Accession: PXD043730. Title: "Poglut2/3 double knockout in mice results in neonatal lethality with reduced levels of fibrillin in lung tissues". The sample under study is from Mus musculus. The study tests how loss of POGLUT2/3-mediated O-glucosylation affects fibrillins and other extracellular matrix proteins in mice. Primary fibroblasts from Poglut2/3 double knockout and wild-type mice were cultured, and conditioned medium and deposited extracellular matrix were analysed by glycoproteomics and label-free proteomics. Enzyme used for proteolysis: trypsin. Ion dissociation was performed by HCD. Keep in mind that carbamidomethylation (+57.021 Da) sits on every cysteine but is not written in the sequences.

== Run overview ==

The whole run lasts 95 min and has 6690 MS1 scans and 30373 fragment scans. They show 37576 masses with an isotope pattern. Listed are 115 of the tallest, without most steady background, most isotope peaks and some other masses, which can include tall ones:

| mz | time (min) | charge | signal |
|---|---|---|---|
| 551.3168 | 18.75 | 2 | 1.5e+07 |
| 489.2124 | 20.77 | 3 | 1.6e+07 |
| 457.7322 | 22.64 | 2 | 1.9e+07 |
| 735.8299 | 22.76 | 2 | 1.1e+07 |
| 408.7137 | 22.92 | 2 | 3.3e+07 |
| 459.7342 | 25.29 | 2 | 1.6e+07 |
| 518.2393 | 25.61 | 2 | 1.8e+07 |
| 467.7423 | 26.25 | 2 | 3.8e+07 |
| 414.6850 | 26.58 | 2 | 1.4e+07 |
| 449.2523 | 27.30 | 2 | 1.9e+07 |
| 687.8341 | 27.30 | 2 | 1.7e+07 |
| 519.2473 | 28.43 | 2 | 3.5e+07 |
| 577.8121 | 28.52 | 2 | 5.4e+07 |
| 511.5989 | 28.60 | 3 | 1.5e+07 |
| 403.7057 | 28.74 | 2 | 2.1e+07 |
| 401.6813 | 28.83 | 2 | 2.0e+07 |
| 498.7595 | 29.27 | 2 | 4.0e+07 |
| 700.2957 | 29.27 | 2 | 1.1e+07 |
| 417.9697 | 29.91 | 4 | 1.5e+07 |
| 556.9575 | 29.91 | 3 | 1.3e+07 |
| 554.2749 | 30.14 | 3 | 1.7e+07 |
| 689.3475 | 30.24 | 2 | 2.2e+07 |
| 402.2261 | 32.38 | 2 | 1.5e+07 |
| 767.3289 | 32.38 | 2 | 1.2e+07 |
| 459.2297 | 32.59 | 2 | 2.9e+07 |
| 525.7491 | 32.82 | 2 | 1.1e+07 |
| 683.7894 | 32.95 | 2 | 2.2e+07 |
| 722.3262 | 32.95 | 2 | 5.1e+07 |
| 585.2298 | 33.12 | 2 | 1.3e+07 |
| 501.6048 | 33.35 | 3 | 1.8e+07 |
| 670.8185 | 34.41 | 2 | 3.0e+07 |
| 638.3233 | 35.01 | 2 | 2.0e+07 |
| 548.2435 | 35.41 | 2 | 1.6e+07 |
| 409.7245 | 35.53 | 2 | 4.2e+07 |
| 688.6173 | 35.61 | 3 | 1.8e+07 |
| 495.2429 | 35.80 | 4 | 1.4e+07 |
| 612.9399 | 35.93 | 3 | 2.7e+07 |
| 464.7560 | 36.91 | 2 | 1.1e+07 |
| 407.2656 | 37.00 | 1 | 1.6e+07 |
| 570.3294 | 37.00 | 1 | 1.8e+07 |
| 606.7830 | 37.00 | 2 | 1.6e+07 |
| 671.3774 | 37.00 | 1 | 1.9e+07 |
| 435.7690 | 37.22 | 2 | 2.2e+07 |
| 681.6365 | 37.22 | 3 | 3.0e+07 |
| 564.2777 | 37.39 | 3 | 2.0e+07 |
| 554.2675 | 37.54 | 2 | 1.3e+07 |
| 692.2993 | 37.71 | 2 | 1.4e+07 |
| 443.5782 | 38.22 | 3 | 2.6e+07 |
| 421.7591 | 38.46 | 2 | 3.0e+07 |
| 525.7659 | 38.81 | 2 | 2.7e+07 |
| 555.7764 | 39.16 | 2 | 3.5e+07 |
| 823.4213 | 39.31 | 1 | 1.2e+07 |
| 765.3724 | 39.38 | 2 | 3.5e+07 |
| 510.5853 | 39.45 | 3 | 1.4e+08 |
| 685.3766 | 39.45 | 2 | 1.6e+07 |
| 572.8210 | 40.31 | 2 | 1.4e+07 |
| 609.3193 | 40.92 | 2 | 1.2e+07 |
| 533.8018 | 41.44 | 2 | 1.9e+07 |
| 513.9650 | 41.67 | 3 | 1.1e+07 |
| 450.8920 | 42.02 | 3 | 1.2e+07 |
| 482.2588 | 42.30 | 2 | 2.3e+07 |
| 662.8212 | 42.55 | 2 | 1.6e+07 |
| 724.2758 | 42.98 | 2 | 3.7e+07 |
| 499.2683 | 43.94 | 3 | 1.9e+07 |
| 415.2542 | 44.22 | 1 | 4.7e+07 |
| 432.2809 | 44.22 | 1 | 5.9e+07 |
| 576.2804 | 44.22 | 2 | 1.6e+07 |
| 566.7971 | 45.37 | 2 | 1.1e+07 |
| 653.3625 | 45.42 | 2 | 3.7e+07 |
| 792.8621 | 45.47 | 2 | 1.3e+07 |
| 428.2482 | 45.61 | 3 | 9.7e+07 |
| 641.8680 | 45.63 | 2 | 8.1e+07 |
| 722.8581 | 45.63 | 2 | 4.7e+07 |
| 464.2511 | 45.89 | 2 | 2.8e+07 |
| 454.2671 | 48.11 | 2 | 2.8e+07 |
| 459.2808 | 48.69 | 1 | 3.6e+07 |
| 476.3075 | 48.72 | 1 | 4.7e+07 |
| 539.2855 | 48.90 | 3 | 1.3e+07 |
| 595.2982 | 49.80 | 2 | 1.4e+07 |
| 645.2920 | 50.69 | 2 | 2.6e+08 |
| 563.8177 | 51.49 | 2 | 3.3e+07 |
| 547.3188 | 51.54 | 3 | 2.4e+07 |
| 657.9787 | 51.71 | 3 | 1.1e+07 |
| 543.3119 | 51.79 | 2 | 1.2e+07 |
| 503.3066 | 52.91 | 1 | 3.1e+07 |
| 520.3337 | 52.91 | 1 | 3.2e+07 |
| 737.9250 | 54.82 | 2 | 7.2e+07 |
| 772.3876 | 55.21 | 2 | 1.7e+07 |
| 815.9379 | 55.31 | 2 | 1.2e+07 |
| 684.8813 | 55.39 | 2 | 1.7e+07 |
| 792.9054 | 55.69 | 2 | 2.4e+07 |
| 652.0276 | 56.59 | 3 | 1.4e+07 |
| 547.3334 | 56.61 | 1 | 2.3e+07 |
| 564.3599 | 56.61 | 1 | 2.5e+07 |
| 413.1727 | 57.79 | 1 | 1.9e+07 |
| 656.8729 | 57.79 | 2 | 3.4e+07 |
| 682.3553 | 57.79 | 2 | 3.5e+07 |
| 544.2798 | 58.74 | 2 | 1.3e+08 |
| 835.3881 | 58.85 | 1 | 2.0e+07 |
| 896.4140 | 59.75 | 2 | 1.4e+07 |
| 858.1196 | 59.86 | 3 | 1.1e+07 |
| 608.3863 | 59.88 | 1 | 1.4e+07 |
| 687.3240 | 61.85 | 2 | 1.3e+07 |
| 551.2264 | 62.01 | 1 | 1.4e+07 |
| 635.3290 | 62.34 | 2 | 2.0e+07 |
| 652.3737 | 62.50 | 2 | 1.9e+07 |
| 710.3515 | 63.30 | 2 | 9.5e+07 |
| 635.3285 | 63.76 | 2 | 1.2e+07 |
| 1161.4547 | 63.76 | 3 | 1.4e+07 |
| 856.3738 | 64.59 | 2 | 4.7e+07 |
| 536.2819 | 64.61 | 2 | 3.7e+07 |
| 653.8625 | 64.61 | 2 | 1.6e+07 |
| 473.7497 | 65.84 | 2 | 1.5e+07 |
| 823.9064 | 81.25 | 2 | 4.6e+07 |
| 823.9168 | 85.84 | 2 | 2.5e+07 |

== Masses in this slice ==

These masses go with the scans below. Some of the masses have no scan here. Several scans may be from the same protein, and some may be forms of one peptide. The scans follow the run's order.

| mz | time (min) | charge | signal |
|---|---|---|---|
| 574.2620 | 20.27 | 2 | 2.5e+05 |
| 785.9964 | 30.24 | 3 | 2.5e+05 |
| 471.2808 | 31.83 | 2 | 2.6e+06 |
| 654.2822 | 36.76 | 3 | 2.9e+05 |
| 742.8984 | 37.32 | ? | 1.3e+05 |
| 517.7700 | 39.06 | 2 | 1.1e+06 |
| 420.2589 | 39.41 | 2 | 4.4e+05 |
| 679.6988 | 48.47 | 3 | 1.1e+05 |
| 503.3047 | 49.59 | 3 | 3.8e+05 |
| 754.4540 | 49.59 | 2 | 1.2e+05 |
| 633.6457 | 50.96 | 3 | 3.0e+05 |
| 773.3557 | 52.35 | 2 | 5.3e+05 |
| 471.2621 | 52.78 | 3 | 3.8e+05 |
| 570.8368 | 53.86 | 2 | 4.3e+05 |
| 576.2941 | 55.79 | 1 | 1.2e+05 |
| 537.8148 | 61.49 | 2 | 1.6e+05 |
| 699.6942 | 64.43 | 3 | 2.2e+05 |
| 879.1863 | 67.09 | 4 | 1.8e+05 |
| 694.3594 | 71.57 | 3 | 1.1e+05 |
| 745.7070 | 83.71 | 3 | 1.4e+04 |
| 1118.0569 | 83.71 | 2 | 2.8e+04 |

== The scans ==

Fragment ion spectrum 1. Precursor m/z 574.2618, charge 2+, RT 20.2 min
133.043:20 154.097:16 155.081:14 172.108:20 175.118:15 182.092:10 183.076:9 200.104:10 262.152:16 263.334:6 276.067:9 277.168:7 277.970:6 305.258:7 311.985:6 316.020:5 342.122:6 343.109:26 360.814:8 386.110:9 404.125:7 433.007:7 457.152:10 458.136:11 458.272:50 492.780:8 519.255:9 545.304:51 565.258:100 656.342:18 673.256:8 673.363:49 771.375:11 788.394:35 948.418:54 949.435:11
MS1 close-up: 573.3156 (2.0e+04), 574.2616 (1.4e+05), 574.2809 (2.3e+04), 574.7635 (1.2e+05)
Candidate: QACDQSPVSR
Confidence: 99%
Peaks accounted for:
ion	m/z
p-H2O 2+	565.258
y8	948.418
y5	545.304
y4	458.272
y6	673.363
y7	788.394
b3-NH3	343.109
immonium C(cam)	133.043
a2	172.108
y6-NH3	656.342
y2	262.152
y1	175.118
b4-NH3	458.136
y7-NH3	771.375
b2	200.104
b4-H2O	457.152
b2-H2O	182.092
b2-NH3	183.076
int CD	276.067
int CDQ	404.125
b3-H2O	342.122

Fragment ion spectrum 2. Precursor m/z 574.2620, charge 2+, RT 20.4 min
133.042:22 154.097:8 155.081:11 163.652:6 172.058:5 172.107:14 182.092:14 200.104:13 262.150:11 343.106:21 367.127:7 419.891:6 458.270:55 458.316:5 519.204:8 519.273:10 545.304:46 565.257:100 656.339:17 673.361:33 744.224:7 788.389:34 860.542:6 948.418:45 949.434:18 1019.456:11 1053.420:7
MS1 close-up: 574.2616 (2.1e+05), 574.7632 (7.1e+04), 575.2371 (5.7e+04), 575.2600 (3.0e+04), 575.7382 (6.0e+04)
The same precursor as scan 1 and at about the same time. Shared peaks include scan 1's b2, y2, y4, y5, y6, y7 and y8.
Candidate: QACDQSPVSR
Confidence: 99%
Peaks accounted for:
ion	m/z
p-H2O 2+	565.257
y4	458.270
y5	545.304
y8	948.418
y7	788.389
y6	673.361
immonium C(cam)	133.042
b3-NH3	343.106
y6-NH3	656.339
a2	172.107
b2-H2O	182.092
b2	200.104
y9	1019.456
y2	262.150

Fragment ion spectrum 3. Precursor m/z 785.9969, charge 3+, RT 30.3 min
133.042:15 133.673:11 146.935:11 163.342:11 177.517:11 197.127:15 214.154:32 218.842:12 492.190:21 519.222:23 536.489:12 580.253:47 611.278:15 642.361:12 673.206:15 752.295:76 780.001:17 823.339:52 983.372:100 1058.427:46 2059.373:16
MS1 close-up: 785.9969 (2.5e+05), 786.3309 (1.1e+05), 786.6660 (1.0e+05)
Candidate: QLGSNAKEDNCGVCAGDGSTCR
Confidence: 60%
Peaks accounted for:
ion	m/z
y9	983.372
y7	752.295
y8	823.339
y5	580.253
a2	214.154
y9 2+	492.190
p-H2O 3+	780.001
immonium C(cam)	133.042

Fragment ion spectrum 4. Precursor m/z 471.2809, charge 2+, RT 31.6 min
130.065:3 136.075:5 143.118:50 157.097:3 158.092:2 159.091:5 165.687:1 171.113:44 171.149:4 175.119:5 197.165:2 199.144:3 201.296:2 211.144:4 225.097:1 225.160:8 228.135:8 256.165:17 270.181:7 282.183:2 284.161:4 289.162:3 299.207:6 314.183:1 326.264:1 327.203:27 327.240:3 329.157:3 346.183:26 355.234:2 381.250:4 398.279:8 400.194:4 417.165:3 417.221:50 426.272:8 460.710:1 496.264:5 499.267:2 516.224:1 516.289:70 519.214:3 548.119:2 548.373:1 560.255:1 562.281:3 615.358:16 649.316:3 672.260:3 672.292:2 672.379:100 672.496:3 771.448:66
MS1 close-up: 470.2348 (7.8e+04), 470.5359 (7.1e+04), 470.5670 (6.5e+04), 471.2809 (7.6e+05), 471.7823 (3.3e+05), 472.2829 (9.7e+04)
Candidate: AVVGVVAGGGR
Confidence: 99%
Peaks accounted for:
ion	m/z
y8	672.379
y6	516.289
y9	771.448
y5	417.221
a2	143.118
b2	171.113
b4	327.203
y4	346.183
int VVG	256.165
y7	615.358
b5	426.272
int VAG	228.135
a5	398.279
b3	270.181
a4	299.207
y1	175.119
y5-NH3	400.194
int VV-CO	171.149
y4-NH3	329.157
int VV	199.144
y3	289.162
int VG	157.097
int VVGV	355.234
y6-NH3	499.267
y1-NH3	158.092

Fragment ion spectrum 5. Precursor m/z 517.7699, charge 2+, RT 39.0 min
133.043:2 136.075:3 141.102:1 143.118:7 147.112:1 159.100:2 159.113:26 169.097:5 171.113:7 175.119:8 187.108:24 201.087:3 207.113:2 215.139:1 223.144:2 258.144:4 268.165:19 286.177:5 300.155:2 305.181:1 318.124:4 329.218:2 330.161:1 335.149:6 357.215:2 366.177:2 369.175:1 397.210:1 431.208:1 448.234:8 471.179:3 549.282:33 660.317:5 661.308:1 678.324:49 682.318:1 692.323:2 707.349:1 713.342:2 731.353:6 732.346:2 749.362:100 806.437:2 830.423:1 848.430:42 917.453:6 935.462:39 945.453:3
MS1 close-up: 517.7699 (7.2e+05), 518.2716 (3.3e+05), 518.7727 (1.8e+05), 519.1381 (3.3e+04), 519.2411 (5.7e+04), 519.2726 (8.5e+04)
Candidate: VSVAETLCR
Confidence: 99%
Peaks accounted for:
ion	m/z
y6	749.362
y5	678.324
y7	848.430
y8	935.462
y4	549.282
a2	159.113
b2	187.108
b3-H2O	268.165
y3	448.234
y1	175.119
int VA	171.113
int VA-CO	143.118
y2	335.149
y8-H2O	917.453
y6-H2O	731.353
b2-H2O	169.097
y5-H2O	660.317
b3	286.177
y2-NH3	318.124
int SVA	258.144
int AE	201.087
b4	357.215
int VAE	300.155
y6-H2O 2+	366.177
a4	329.218
immonium C(cam)	133.043
int TL	215.139
y3-NH3	431.208
y7-H2O	830.423

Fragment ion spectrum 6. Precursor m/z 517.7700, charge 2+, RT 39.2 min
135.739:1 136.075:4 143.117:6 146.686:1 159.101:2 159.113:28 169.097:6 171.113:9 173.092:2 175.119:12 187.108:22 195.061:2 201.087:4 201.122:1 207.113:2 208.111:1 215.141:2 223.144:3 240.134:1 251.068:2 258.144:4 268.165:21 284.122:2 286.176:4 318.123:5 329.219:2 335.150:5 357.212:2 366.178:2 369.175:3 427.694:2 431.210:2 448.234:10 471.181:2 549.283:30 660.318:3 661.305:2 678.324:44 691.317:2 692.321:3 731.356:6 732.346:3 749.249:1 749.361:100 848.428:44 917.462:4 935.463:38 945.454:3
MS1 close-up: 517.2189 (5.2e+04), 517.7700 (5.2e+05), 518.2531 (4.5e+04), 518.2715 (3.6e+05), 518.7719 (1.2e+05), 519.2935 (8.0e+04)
The same precursor as scan 5 and at about the same time. Recurring here: scan 5's y1, y2, y3, y4, y5, y6, y7 and y8.
Candidate: VSVAETLCR
Confidence: 99%
Peaks accounted for:
ion	m/z
y6	749.361
y5	678.324
y7	848.428
y8	935.463
y4	549.283
a2	159.113
b2	187.108
b3-H2O	268.165
y1	175.119
y3	448.234
int VA	171.113
b2-H2O	169.097
int VA-CO	143.117
y6-H2O	731.356
y2	335.150
y2-NH3	318.123
int SVA	258.144
int AE	201.087
b3	286.176
y5-H2O	660.318
int TL	215.141
b4	357.212
int AE-CO	173.092
y3-NH3	431.210
a4	329.219
y6-H2O 2+	366.178
int SVA-H2O	240.134

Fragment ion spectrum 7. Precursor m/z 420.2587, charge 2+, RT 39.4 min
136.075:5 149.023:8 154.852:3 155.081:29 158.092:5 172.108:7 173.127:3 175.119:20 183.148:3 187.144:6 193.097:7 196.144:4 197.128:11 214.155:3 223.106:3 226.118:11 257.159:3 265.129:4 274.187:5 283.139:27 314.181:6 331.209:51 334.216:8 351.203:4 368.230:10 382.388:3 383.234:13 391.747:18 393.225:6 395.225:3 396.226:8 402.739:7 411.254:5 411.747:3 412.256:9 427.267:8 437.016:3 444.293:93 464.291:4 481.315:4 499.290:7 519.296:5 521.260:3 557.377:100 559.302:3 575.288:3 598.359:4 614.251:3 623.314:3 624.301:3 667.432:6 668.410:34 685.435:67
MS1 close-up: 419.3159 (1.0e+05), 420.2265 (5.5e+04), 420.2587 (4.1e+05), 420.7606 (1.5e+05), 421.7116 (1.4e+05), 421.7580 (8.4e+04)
Candidate: GPQILGVR
Confidence: 99%
Peaks accounted for:
ion	m/z
y5	557.377
y4	444.293
y6	685.435
y3	331.209
y6-NH3	668.410
b2	155.081
b3	283.139
y1	175.119
y7 2+	391.747
y7-NH3 2+	383.234
int PQ	226.118
a4	368.230
int QILG	412.256
b4	396.226
y4-NH3	427.267
y3-NH3	314.181
p-H2O 2+	411.254
y1-NH3	158.092
y2	274.187
b3-H2O	265.129
y2-NH3	257.159
p-NH3 2+	411.747

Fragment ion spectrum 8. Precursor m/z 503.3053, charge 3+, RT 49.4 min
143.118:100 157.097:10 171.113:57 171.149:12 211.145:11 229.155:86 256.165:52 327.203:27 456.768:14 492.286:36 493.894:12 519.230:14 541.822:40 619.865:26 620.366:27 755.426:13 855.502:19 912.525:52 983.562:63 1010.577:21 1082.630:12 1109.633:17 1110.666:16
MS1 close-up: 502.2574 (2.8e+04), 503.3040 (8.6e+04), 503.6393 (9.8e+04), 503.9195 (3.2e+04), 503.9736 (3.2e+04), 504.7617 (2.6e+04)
Compared with scan 4, the neutral mass is about 566.35 Da heavier. Recurring here: that scan's b2 and b4. Moved by the same mass: scan 4's y3 to 855.502 (y8 here), y4 to 912.525 (y9 here), y5 to 983.562 (y10 here), y6 to 1082.630 (y11 here).
Candidate: AVVGVVAGGGRIDKPI
Confidence: 99%
Peaks accounted for:
ion	m/z
a2	143.118
y2	229.155
y10	983.562
b2	171.113
y9	912.525
int VVG	256.165
y11 2+	541.822
y10 2+	492.286
b4	327.203
y13 2+ iso1	620.366
y13 2+	619.865
y8	855.502
y9 2+	456.768
y11	1082.630
y2-H2O	211.145
int VG	157.097

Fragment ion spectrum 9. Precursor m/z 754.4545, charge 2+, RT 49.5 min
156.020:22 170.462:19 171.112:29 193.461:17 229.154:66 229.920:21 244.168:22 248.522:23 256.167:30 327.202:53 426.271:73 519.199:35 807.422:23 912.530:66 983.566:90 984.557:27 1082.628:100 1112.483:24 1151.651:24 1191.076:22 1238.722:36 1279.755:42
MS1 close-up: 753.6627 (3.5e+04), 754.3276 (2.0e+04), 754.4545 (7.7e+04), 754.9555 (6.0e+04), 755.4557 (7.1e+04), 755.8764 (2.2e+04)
The same neutral mass as scan 8, at another charge and at about the same time. The peaks in common include that scan's b2, b4, y2, y9, y10 and y11.
Candidate: AVVGVVAGGGRIDKPI
Confidence: 99%
Peaks accounted for:
ion	m/z
y11	1082.628
y10	983.566
b5	426.271
y2	229.154
y9	912.530
b4	327.202
b14	1279.755
y13	1238.722
int VVG	256.167
b2	171.112
b13	1151.651

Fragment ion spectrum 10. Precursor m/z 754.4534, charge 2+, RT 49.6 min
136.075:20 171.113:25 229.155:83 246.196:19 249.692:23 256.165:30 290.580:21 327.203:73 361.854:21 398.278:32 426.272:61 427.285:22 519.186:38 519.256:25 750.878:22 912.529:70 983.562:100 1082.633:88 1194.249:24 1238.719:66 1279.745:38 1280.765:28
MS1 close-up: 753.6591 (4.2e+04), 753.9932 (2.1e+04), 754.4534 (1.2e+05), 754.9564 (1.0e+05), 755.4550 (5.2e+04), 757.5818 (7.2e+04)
Same neutral mass as scan 8, at another charge and at about the same time. Shared peaks include scan 8's b2, b4, y2, y9, y10 and y11.
Candidate: AVVGVVAGGGRIDKPI
Confidence: 90%
Peaks accounted for:
ion	m/z
y10	983.562
y11	1082.633
y2	229.155
b4	327.203
y9	912.529
y13	1238.719
b5	426.272
b14	1279.745
a5	398.278
int VVG	256.165
b2	171.113

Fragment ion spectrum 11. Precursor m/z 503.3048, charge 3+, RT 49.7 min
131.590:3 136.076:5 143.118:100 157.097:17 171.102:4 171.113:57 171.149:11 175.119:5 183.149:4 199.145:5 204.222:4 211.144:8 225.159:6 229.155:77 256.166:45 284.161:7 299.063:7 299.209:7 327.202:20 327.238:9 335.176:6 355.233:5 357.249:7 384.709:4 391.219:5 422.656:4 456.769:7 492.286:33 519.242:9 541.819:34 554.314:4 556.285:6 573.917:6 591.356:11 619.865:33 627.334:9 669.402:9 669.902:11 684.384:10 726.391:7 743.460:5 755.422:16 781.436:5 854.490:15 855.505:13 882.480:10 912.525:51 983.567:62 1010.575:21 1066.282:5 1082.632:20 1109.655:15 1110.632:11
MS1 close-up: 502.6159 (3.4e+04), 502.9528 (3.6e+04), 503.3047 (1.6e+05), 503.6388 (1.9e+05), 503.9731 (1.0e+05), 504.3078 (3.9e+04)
The same neutral mass as scan 10, in a different charge state and at about the same time. Shared peaks include that scan's b2, b4, y2, y9, y10 and y11.
Candidate: AVVGVVAGGGRIDKPI
Confidence: 99%
Peaks accounted for:
ion	m/z
a2	143.118
y2	229.155
y10	983.567
b2	171.113
y9	912.525
int VVG	256.166
y11 2+	541.819
y13 2+	619.865
y10 2+	492.286
b4	327.202
y11	1082.632
int VG	157.097
y8	855.505
y12 2+	591.356
int VV-CO	171.149
y14 2+ iso1	669.902
y14 2+	669.402
y2-H2O	211.144
y9 2+	456.769
a4	299.209
y3	357.249
int VV	199.145
int VVGV	355.233

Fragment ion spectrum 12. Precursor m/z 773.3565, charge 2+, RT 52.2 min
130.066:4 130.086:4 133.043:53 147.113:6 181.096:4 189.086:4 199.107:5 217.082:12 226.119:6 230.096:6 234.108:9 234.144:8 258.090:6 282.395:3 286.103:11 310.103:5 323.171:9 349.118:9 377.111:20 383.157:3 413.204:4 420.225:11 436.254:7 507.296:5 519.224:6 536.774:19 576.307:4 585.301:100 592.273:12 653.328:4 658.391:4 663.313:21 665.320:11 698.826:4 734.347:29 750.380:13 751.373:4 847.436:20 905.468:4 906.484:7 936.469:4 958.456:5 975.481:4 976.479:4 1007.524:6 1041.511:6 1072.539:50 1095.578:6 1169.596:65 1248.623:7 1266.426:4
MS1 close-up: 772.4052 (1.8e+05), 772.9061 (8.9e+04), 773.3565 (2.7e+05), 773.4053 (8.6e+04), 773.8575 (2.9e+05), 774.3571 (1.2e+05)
Candidate: TDCPPQLAAGDWSK
Confidence: 99%
Peaks accounted for:
ion	m/z
y11 2+	585.301
y11	1169.596
immonium C(cam)	133.043
y10	1072.539
y7	734.347
y6	663.313
b3	377.111
y8	847.436
y10 2+	536.774
y5	592.273
b2	217.082
y3	420.225
y12 2+	665.320
int PPQ	323.171
a3	349.118
y2	234.144
int PPQL	436.254
int PQ	226.119
y1	147.113
int CP	258.090
int CP-CO	230.096
int PPQLA	507.296
y9-NH3	958.456
y9 iso1	976.479
y9	975.481
a2	189.086
y1-NH3	130.086

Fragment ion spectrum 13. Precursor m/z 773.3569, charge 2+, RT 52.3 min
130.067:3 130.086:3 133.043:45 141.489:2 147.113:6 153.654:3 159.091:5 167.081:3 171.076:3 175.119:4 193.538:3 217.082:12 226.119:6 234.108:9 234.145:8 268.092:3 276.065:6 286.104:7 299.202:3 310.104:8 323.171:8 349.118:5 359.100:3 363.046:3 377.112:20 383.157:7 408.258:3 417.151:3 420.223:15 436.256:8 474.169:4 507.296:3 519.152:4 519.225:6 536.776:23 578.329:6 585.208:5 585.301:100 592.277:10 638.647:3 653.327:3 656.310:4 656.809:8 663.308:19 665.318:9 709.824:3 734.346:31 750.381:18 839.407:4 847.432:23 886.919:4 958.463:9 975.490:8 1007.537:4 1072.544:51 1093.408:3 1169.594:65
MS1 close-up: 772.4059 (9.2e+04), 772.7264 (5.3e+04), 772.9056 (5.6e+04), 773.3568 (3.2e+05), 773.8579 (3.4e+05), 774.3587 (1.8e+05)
Same precursor as scan 12 and at about the same time. Recurring here: scan 12's y7, y8, y9, y10, y10 2+, y11, y11 2+ and y12 2+.
Candidate: TDCPPQLAAGDWSK
Confidence: 99%
Peaks accounted for:
ion	m/z
y11 2+	585.301
y11	1169.594
y10	1072.544
immonium C(cam)	133.043
y7	734.346
y10 2+	536.776
y8	847.432
b3	377.112
y6	663.308
y3	420.223
b2	217.082
y5	592.277
y12 2+	665.318
y9-NH3	958.463
y12-NH3 2+	656.809
int PPQ	323.171
y9	975.490
y2	234.145
int PPQL	436.256
int PPQLAA	578.329
int PQ	226.119
y1	147.113
int DC	276.065
a3	349.118
immonium W	159.091
y12-H2O 2+	656.310
b4	474.169
y1-NH3	130.086
int PPQLA	507.296
b3-H2O	359.100

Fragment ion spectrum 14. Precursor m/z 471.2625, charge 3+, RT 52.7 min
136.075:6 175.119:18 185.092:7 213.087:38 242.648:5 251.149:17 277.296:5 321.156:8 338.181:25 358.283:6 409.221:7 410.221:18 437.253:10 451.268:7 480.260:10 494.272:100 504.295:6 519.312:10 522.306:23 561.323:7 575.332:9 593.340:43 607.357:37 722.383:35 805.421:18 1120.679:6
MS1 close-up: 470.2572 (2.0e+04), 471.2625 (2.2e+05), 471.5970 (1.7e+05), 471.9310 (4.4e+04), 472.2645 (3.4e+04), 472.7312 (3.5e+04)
Candidate: IHSLAAPDIGVYR
Confidence: 99%
Peaks accounted for:
ion	m/z
y4	494.272
b6	593.340
int PD	213.087
y5	607.357
y6	722.383
b3	338.181
b5	522.306
y7 2+	410.221
b8	805.421
y1	175.119
b2	251.149
y3	437.253
b6-H2O	575.332
y2-NH3	321.156
int HSLA	409.221
b4	451.268
int PD-CO	185.092
immonium Y	136.075
b5-H2O	504.295

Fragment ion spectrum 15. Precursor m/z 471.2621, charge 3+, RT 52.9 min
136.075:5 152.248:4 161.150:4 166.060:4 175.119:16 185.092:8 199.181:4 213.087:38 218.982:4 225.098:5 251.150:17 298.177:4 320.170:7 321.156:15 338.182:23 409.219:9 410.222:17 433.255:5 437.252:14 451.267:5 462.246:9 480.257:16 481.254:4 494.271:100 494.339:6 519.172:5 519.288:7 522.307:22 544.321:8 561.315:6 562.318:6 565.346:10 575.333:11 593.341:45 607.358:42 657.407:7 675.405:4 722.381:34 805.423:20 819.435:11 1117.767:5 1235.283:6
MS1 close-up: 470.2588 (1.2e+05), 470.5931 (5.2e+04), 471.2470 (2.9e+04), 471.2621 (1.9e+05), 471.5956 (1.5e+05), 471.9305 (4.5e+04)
The same precursor as scan 14 and at about the same time. The peaks in common include that scan's b6, b8, y1, y3, y4, y5, y6 and y7 2+.
Candidate: IHSLAAPDIGVYR
Confidence: 99%
Peaks accounted for:
ion	m/z
y4	494.271
b6	593.341
y5	607.358
int PD	213.087
y6	722.381
b3	338.182
b5	522.307
b8	805.423
y7 2+	410.222
b2	251.150
y1	175.119
y2-NH3	321.156
y3	437.252
b6-H2O	575.333
y7	819.435
a6	565.346
int HSLA	409.219
int PD-CO	185.092
b3-H2O	320.170
int HS	225.098
immonium Y	136.075
b4	451.267
b4-H2O	433.255
y9 2+	481.254

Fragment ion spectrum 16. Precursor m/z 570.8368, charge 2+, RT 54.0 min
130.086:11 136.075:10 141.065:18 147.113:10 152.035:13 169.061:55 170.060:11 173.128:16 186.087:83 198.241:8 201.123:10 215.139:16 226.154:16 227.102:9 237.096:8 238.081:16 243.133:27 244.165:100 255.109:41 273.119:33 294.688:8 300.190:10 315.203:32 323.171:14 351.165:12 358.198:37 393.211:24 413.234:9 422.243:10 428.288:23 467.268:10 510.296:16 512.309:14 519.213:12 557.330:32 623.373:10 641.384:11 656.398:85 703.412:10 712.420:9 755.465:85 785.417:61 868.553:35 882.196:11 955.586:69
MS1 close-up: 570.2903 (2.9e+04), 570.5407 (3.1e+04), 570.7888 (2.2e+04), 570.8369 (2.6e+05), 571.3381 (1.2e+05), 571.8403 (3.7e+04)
Candidate: GQSLVVELAPK
Confidence: 99%
Peaks accounted for:
ion	m/z
y2	244.165
y7	755.465
y6	656.398
b2	186.087
y9	955.586
b2-NH3	169.061
b3-H2O	255.109
y8	868.553
b3	273.119
y3	315.203
y5	557.330
int EL	243.133
y4	428.288
y2-H2O	226.154
int SL-CO	173.128
int EL-CO	215.139
y1-NH3	130.086
y1	147.113
int SL	201.123
int SLV	300.190

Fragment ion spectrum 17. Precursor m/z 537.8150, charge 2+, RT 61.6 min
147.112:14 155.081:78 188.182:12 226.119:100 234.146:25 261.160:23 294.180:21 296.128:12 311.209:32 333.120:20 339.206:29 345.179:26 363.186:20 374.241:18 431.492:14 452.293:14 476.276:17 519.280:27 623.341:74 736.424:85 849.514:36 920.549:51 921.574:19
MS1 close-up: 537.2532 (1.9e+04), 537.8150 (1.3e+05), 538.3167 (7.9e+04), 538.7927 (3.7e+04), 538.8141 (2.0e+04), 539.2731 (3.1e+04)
Candidate: GPALIFIESK
Confidence: 99%
Peaks accounted for:
ion	m/z
b3	226.119
y6	736.424
b2	155.081
y5	623.341
y8	920.549
y7	849.514
a4	311.209
b4	339.206
y3-H2O	345.179
y2	234.146
int IF	261.160
y3	363.186
int LIF	374.241
y4	476.276
y1	147.112
b5	452.293

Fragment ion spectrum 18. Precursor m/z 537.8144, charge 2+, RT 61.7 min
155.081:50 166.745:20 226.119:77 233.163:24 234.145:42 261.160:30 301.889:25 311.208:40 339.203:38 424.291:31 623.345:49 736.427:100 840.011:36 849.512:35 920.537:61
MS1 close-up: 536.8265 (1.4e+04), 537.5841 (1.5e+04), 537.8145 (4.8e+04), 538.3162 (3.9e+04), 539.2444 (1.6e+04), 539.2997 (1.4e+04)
The same precursor as scan 17 and at about the same time. Shared peaks include that scan's b2, b3, b4, y2, y5, y6, y7 and y8.
Candidate: GPALIFIESK
Confidence: 99%
Peaks accounted for:
ion	m/z
y6	736.427
b3	226.119
y8	920.537
b2	155.081
y5	623.345
y2	234.145
a4	311.208
b4	339.203
y7	849.512
int IF	261.160
int IF-CO	233.163

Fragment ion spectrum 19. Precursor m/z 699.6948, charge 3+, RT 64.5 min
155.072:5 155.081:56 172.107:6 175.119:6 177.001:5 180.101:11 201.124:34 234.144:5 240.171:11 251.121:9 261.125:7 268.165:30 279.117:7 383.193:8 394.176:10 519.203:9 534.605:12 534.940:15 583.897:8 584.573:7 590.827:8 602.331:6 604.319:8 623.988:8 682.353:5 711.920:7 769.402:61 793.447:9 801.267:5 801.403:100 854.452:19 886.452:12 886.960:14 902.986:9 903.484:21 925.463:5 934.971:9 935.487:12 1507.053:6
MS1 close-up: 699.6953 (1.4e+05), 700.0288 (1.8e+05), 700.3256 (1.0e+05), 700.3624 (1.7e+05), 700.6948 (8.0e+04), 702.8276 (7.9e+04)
Candidate: DLPGLPLVRPCQM(ox)PICSK
Confidence: 90%
Peaks accounted for:
ion	m/z
y13 2+	801.403
y13-CH4SO 2+	769.402
a2	201.124
int LPG	268.165
y15-CH4SO 2+	854.452
y15 2+ iso1	886.960
y15 2+	886.452
y3	394.176
y16-CH4SO 2+	902.986
y16 2+	934.971
y5	604.319
b4	383.193
y2	234.144

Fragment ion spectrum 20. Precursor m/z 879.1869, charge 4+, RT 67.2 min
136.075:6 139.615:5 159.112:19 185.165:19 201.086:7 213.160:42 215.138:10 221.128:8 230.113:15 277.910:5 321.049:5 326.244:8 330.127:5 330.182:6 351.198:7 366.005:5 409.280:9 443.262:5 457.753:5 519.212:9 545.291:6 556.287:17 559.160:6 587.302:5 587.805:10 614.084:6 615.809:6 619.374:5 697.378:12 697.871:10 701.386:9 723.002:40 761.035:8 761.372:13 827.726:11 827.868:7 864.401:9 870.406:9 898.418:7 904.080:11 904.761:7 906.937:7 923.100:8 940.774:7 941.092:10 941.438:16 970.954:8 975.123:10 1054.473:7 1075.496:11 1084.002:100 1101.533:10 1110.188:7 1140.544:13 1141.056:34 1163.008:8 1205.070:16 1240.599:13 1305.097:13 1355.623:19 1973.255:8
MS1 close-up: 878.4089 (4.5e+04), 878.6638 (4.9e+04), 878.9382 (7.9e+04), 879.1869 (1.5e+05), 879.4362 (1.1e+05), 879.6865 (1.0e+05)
Candidate: VLLTFTQTEAELPEEECEGPKPPTDRPCLR picked at isotope +1
Confidence: 90%
Peaks accounted for:
ion	m/z
y18 2+	1084.002
b2	213.160
y18 3+	723.002
y23 2+	1355.623
a2	185.165
y9 2+	556.287
y20 2+	1205.070
int TQ	230.113
y22 2+	1305.097
y19 2+	1140.544
y21 2+	1240.599
y12 2+	697.378
y23 3+	904.080
y18-NH3 2+	1075.496
int LT	215.138
y22 3+	870.406
b4-H2O	409.280
y5	701.386
y16 2+	970.954
b3	326.244
y5 2+	351.198
int EA	201.086
y4	545.291

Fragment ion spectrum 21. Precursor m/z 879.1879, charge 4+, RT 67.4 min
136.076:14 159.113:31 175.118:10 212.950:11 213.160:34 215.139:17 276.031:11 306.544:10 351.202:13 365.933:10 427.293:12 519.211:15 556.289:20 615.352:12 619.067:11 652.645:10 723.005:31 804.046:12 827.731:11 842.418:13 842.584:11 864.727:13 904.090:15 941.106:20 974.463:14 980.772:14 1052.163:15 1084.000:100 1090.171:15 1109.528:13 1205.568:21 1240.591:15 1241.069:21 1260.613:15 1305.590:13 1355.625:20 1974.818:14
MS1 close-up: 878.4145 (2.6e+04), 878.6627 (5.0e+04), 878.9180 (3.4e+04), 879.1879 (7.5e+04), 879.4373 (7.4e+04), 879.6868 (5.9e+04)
Candidate: VLLTFTQTEAELPEEECEGPKPPTDRPCLR picked at isotope +1
Confidence: 90%
Peaks accounted for:
ion	m/z
y18 2+	1084.000
b2	213.160
y18 3+	723.005
y9 2+	556.289
y23 2+	1355.625
int LT	215.139
y23 3+	904.090
y21 2+	1240.591
y5 2+	351.202
b4	427.293
y1	175.118

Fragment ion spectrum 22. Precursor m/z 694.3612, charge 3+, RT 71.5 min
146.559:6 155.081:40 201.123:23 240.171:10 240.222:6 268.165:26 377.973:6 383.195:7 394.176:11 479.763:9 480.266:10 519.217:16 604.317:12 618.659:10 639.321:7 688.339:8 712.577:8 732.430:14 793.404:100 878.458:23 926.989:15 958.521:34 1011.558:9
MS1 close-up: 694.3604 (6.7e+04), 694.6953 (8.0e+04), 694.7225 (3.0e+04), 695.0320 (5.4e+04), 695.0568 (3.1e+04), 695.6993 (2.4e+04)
Against scan 19, this peptide measures about 16.00 Da lighter. The peaks in common include scan 19's b4, y3 and y5. Moved by the same mass, divided by the ion's charge: that scan's y13 2+ to 793.404, y15 2+ to 878.458, y16 2+ to 926.989.
Candidate: DLPGLPLVRPCQMPICSK
Confidence: 90%
Peaks accounted for:
ion	m/z
y13 2+	793.404
int PG	155.081
int LPG	268.165
y15 2+	878.458
a2	201.123
y16 2+	926.989
y5	604.317
y3	394.176
y11 2+	688.339
b4	383.195

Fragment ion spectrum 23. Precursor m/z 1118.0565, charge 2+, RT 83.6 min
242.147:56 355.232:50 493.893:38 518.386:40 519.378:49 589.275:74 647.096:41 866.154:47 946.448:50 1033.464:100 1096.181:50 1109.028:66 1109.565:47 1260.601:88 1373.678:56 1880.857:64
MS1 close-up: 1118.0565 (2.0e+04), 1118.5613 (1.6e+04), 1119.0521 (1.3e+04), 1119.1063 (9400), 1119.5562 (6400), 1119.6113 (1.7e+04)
Candidate: QLLTDGSFLNLSDELCQGPK
Confidence: 90%
Peaks accounted for:
ion	m/z
y9	1033.464
y11	1260.601
y5	589.275
p-H2O 2+	1109.028
y17	1880.857
y12	1373.678
b2	242.147
y8	946.448
b3	355.232

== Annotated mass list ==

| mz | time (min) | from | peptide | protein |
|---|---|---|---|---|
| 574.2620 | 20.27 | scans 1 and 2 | QACDQSPVSR | Adamtsl3 |
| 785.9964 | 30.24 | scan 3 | QLGSNAKEDNCGVCAGDGSTCR (uncertain) | Adamtsl3, if the peptide is right |
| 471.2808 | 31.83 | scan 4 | AVVGVVAGGGR | Rpl8 |
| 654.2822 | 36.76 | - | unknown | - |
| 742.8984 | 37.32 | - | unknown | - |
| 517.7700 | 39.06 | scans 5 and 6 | VSVAETLCR | Adamtsl3 |
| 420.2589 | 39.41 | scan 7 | GPQILGVR | Adamtsl3 |
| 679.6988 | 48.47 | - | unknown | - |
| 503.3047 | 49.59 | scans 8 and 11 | AVVGVVAGGGRIDKPI | Rpl8 |
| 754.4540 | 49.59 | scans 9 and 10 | AVVGVVAGGGRIDKPI | Rpl8 |
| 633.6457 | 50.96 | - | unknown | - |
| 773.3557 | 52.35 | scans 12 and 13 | TDCPPQLAAGDWSK | Adamtsl3 |
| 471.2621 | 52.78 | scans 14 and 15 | IHSLAAPDIGVYR | Adamtsl3 |
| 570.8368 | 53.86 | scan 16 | GQSLVVELAPK | Adamtsl3 |
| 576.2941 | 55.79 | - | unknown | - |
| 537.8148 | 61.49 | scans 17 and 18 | GPALIFIESK | Adamtsl3 |
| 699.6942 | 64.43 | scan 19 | DLPGLPLVRPCQM(ox)PICSK | Adamtsl3 |
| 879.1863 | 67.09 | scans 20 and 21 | VLLTFTQTEAELPEEECEGPKPPTDRPCLR picked at isotope +1 | Adamtsl3 |
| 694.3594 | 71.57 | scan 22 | DLPGLPLVRPCQMPICSK | Adamtsl3 |
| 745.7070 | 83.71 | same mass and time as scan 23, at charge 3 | QLLTDGSFLNLSDELCQGPK | Adamtsl3 |
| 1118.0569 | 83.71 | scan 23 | QLLTDGSFLNLSDELCQGPK | Adamtsl3 |

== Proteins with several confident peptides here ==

- Scans 1, 2, 5, 6, 7, 12, 13, 14, 15, 16, 17, 18, 19, 20, 21, 22 and 23: 10 peptides of ADAMTS-like 3 (Adamtsl3, G3UXC7). These scans cover residues 181-191, 275-284, 605-644, 801-820, 830-843, 869-895, 908-915 and 982-994 of its 1706 residues. Scan 3 may belong here too.
- Scans 4, 8, 9, 10 and 11: 2 peptides of Large ribosomal subunit protein uL2 (Rpl8, P62918). These scans cover residues 164-179 of its 257 residues.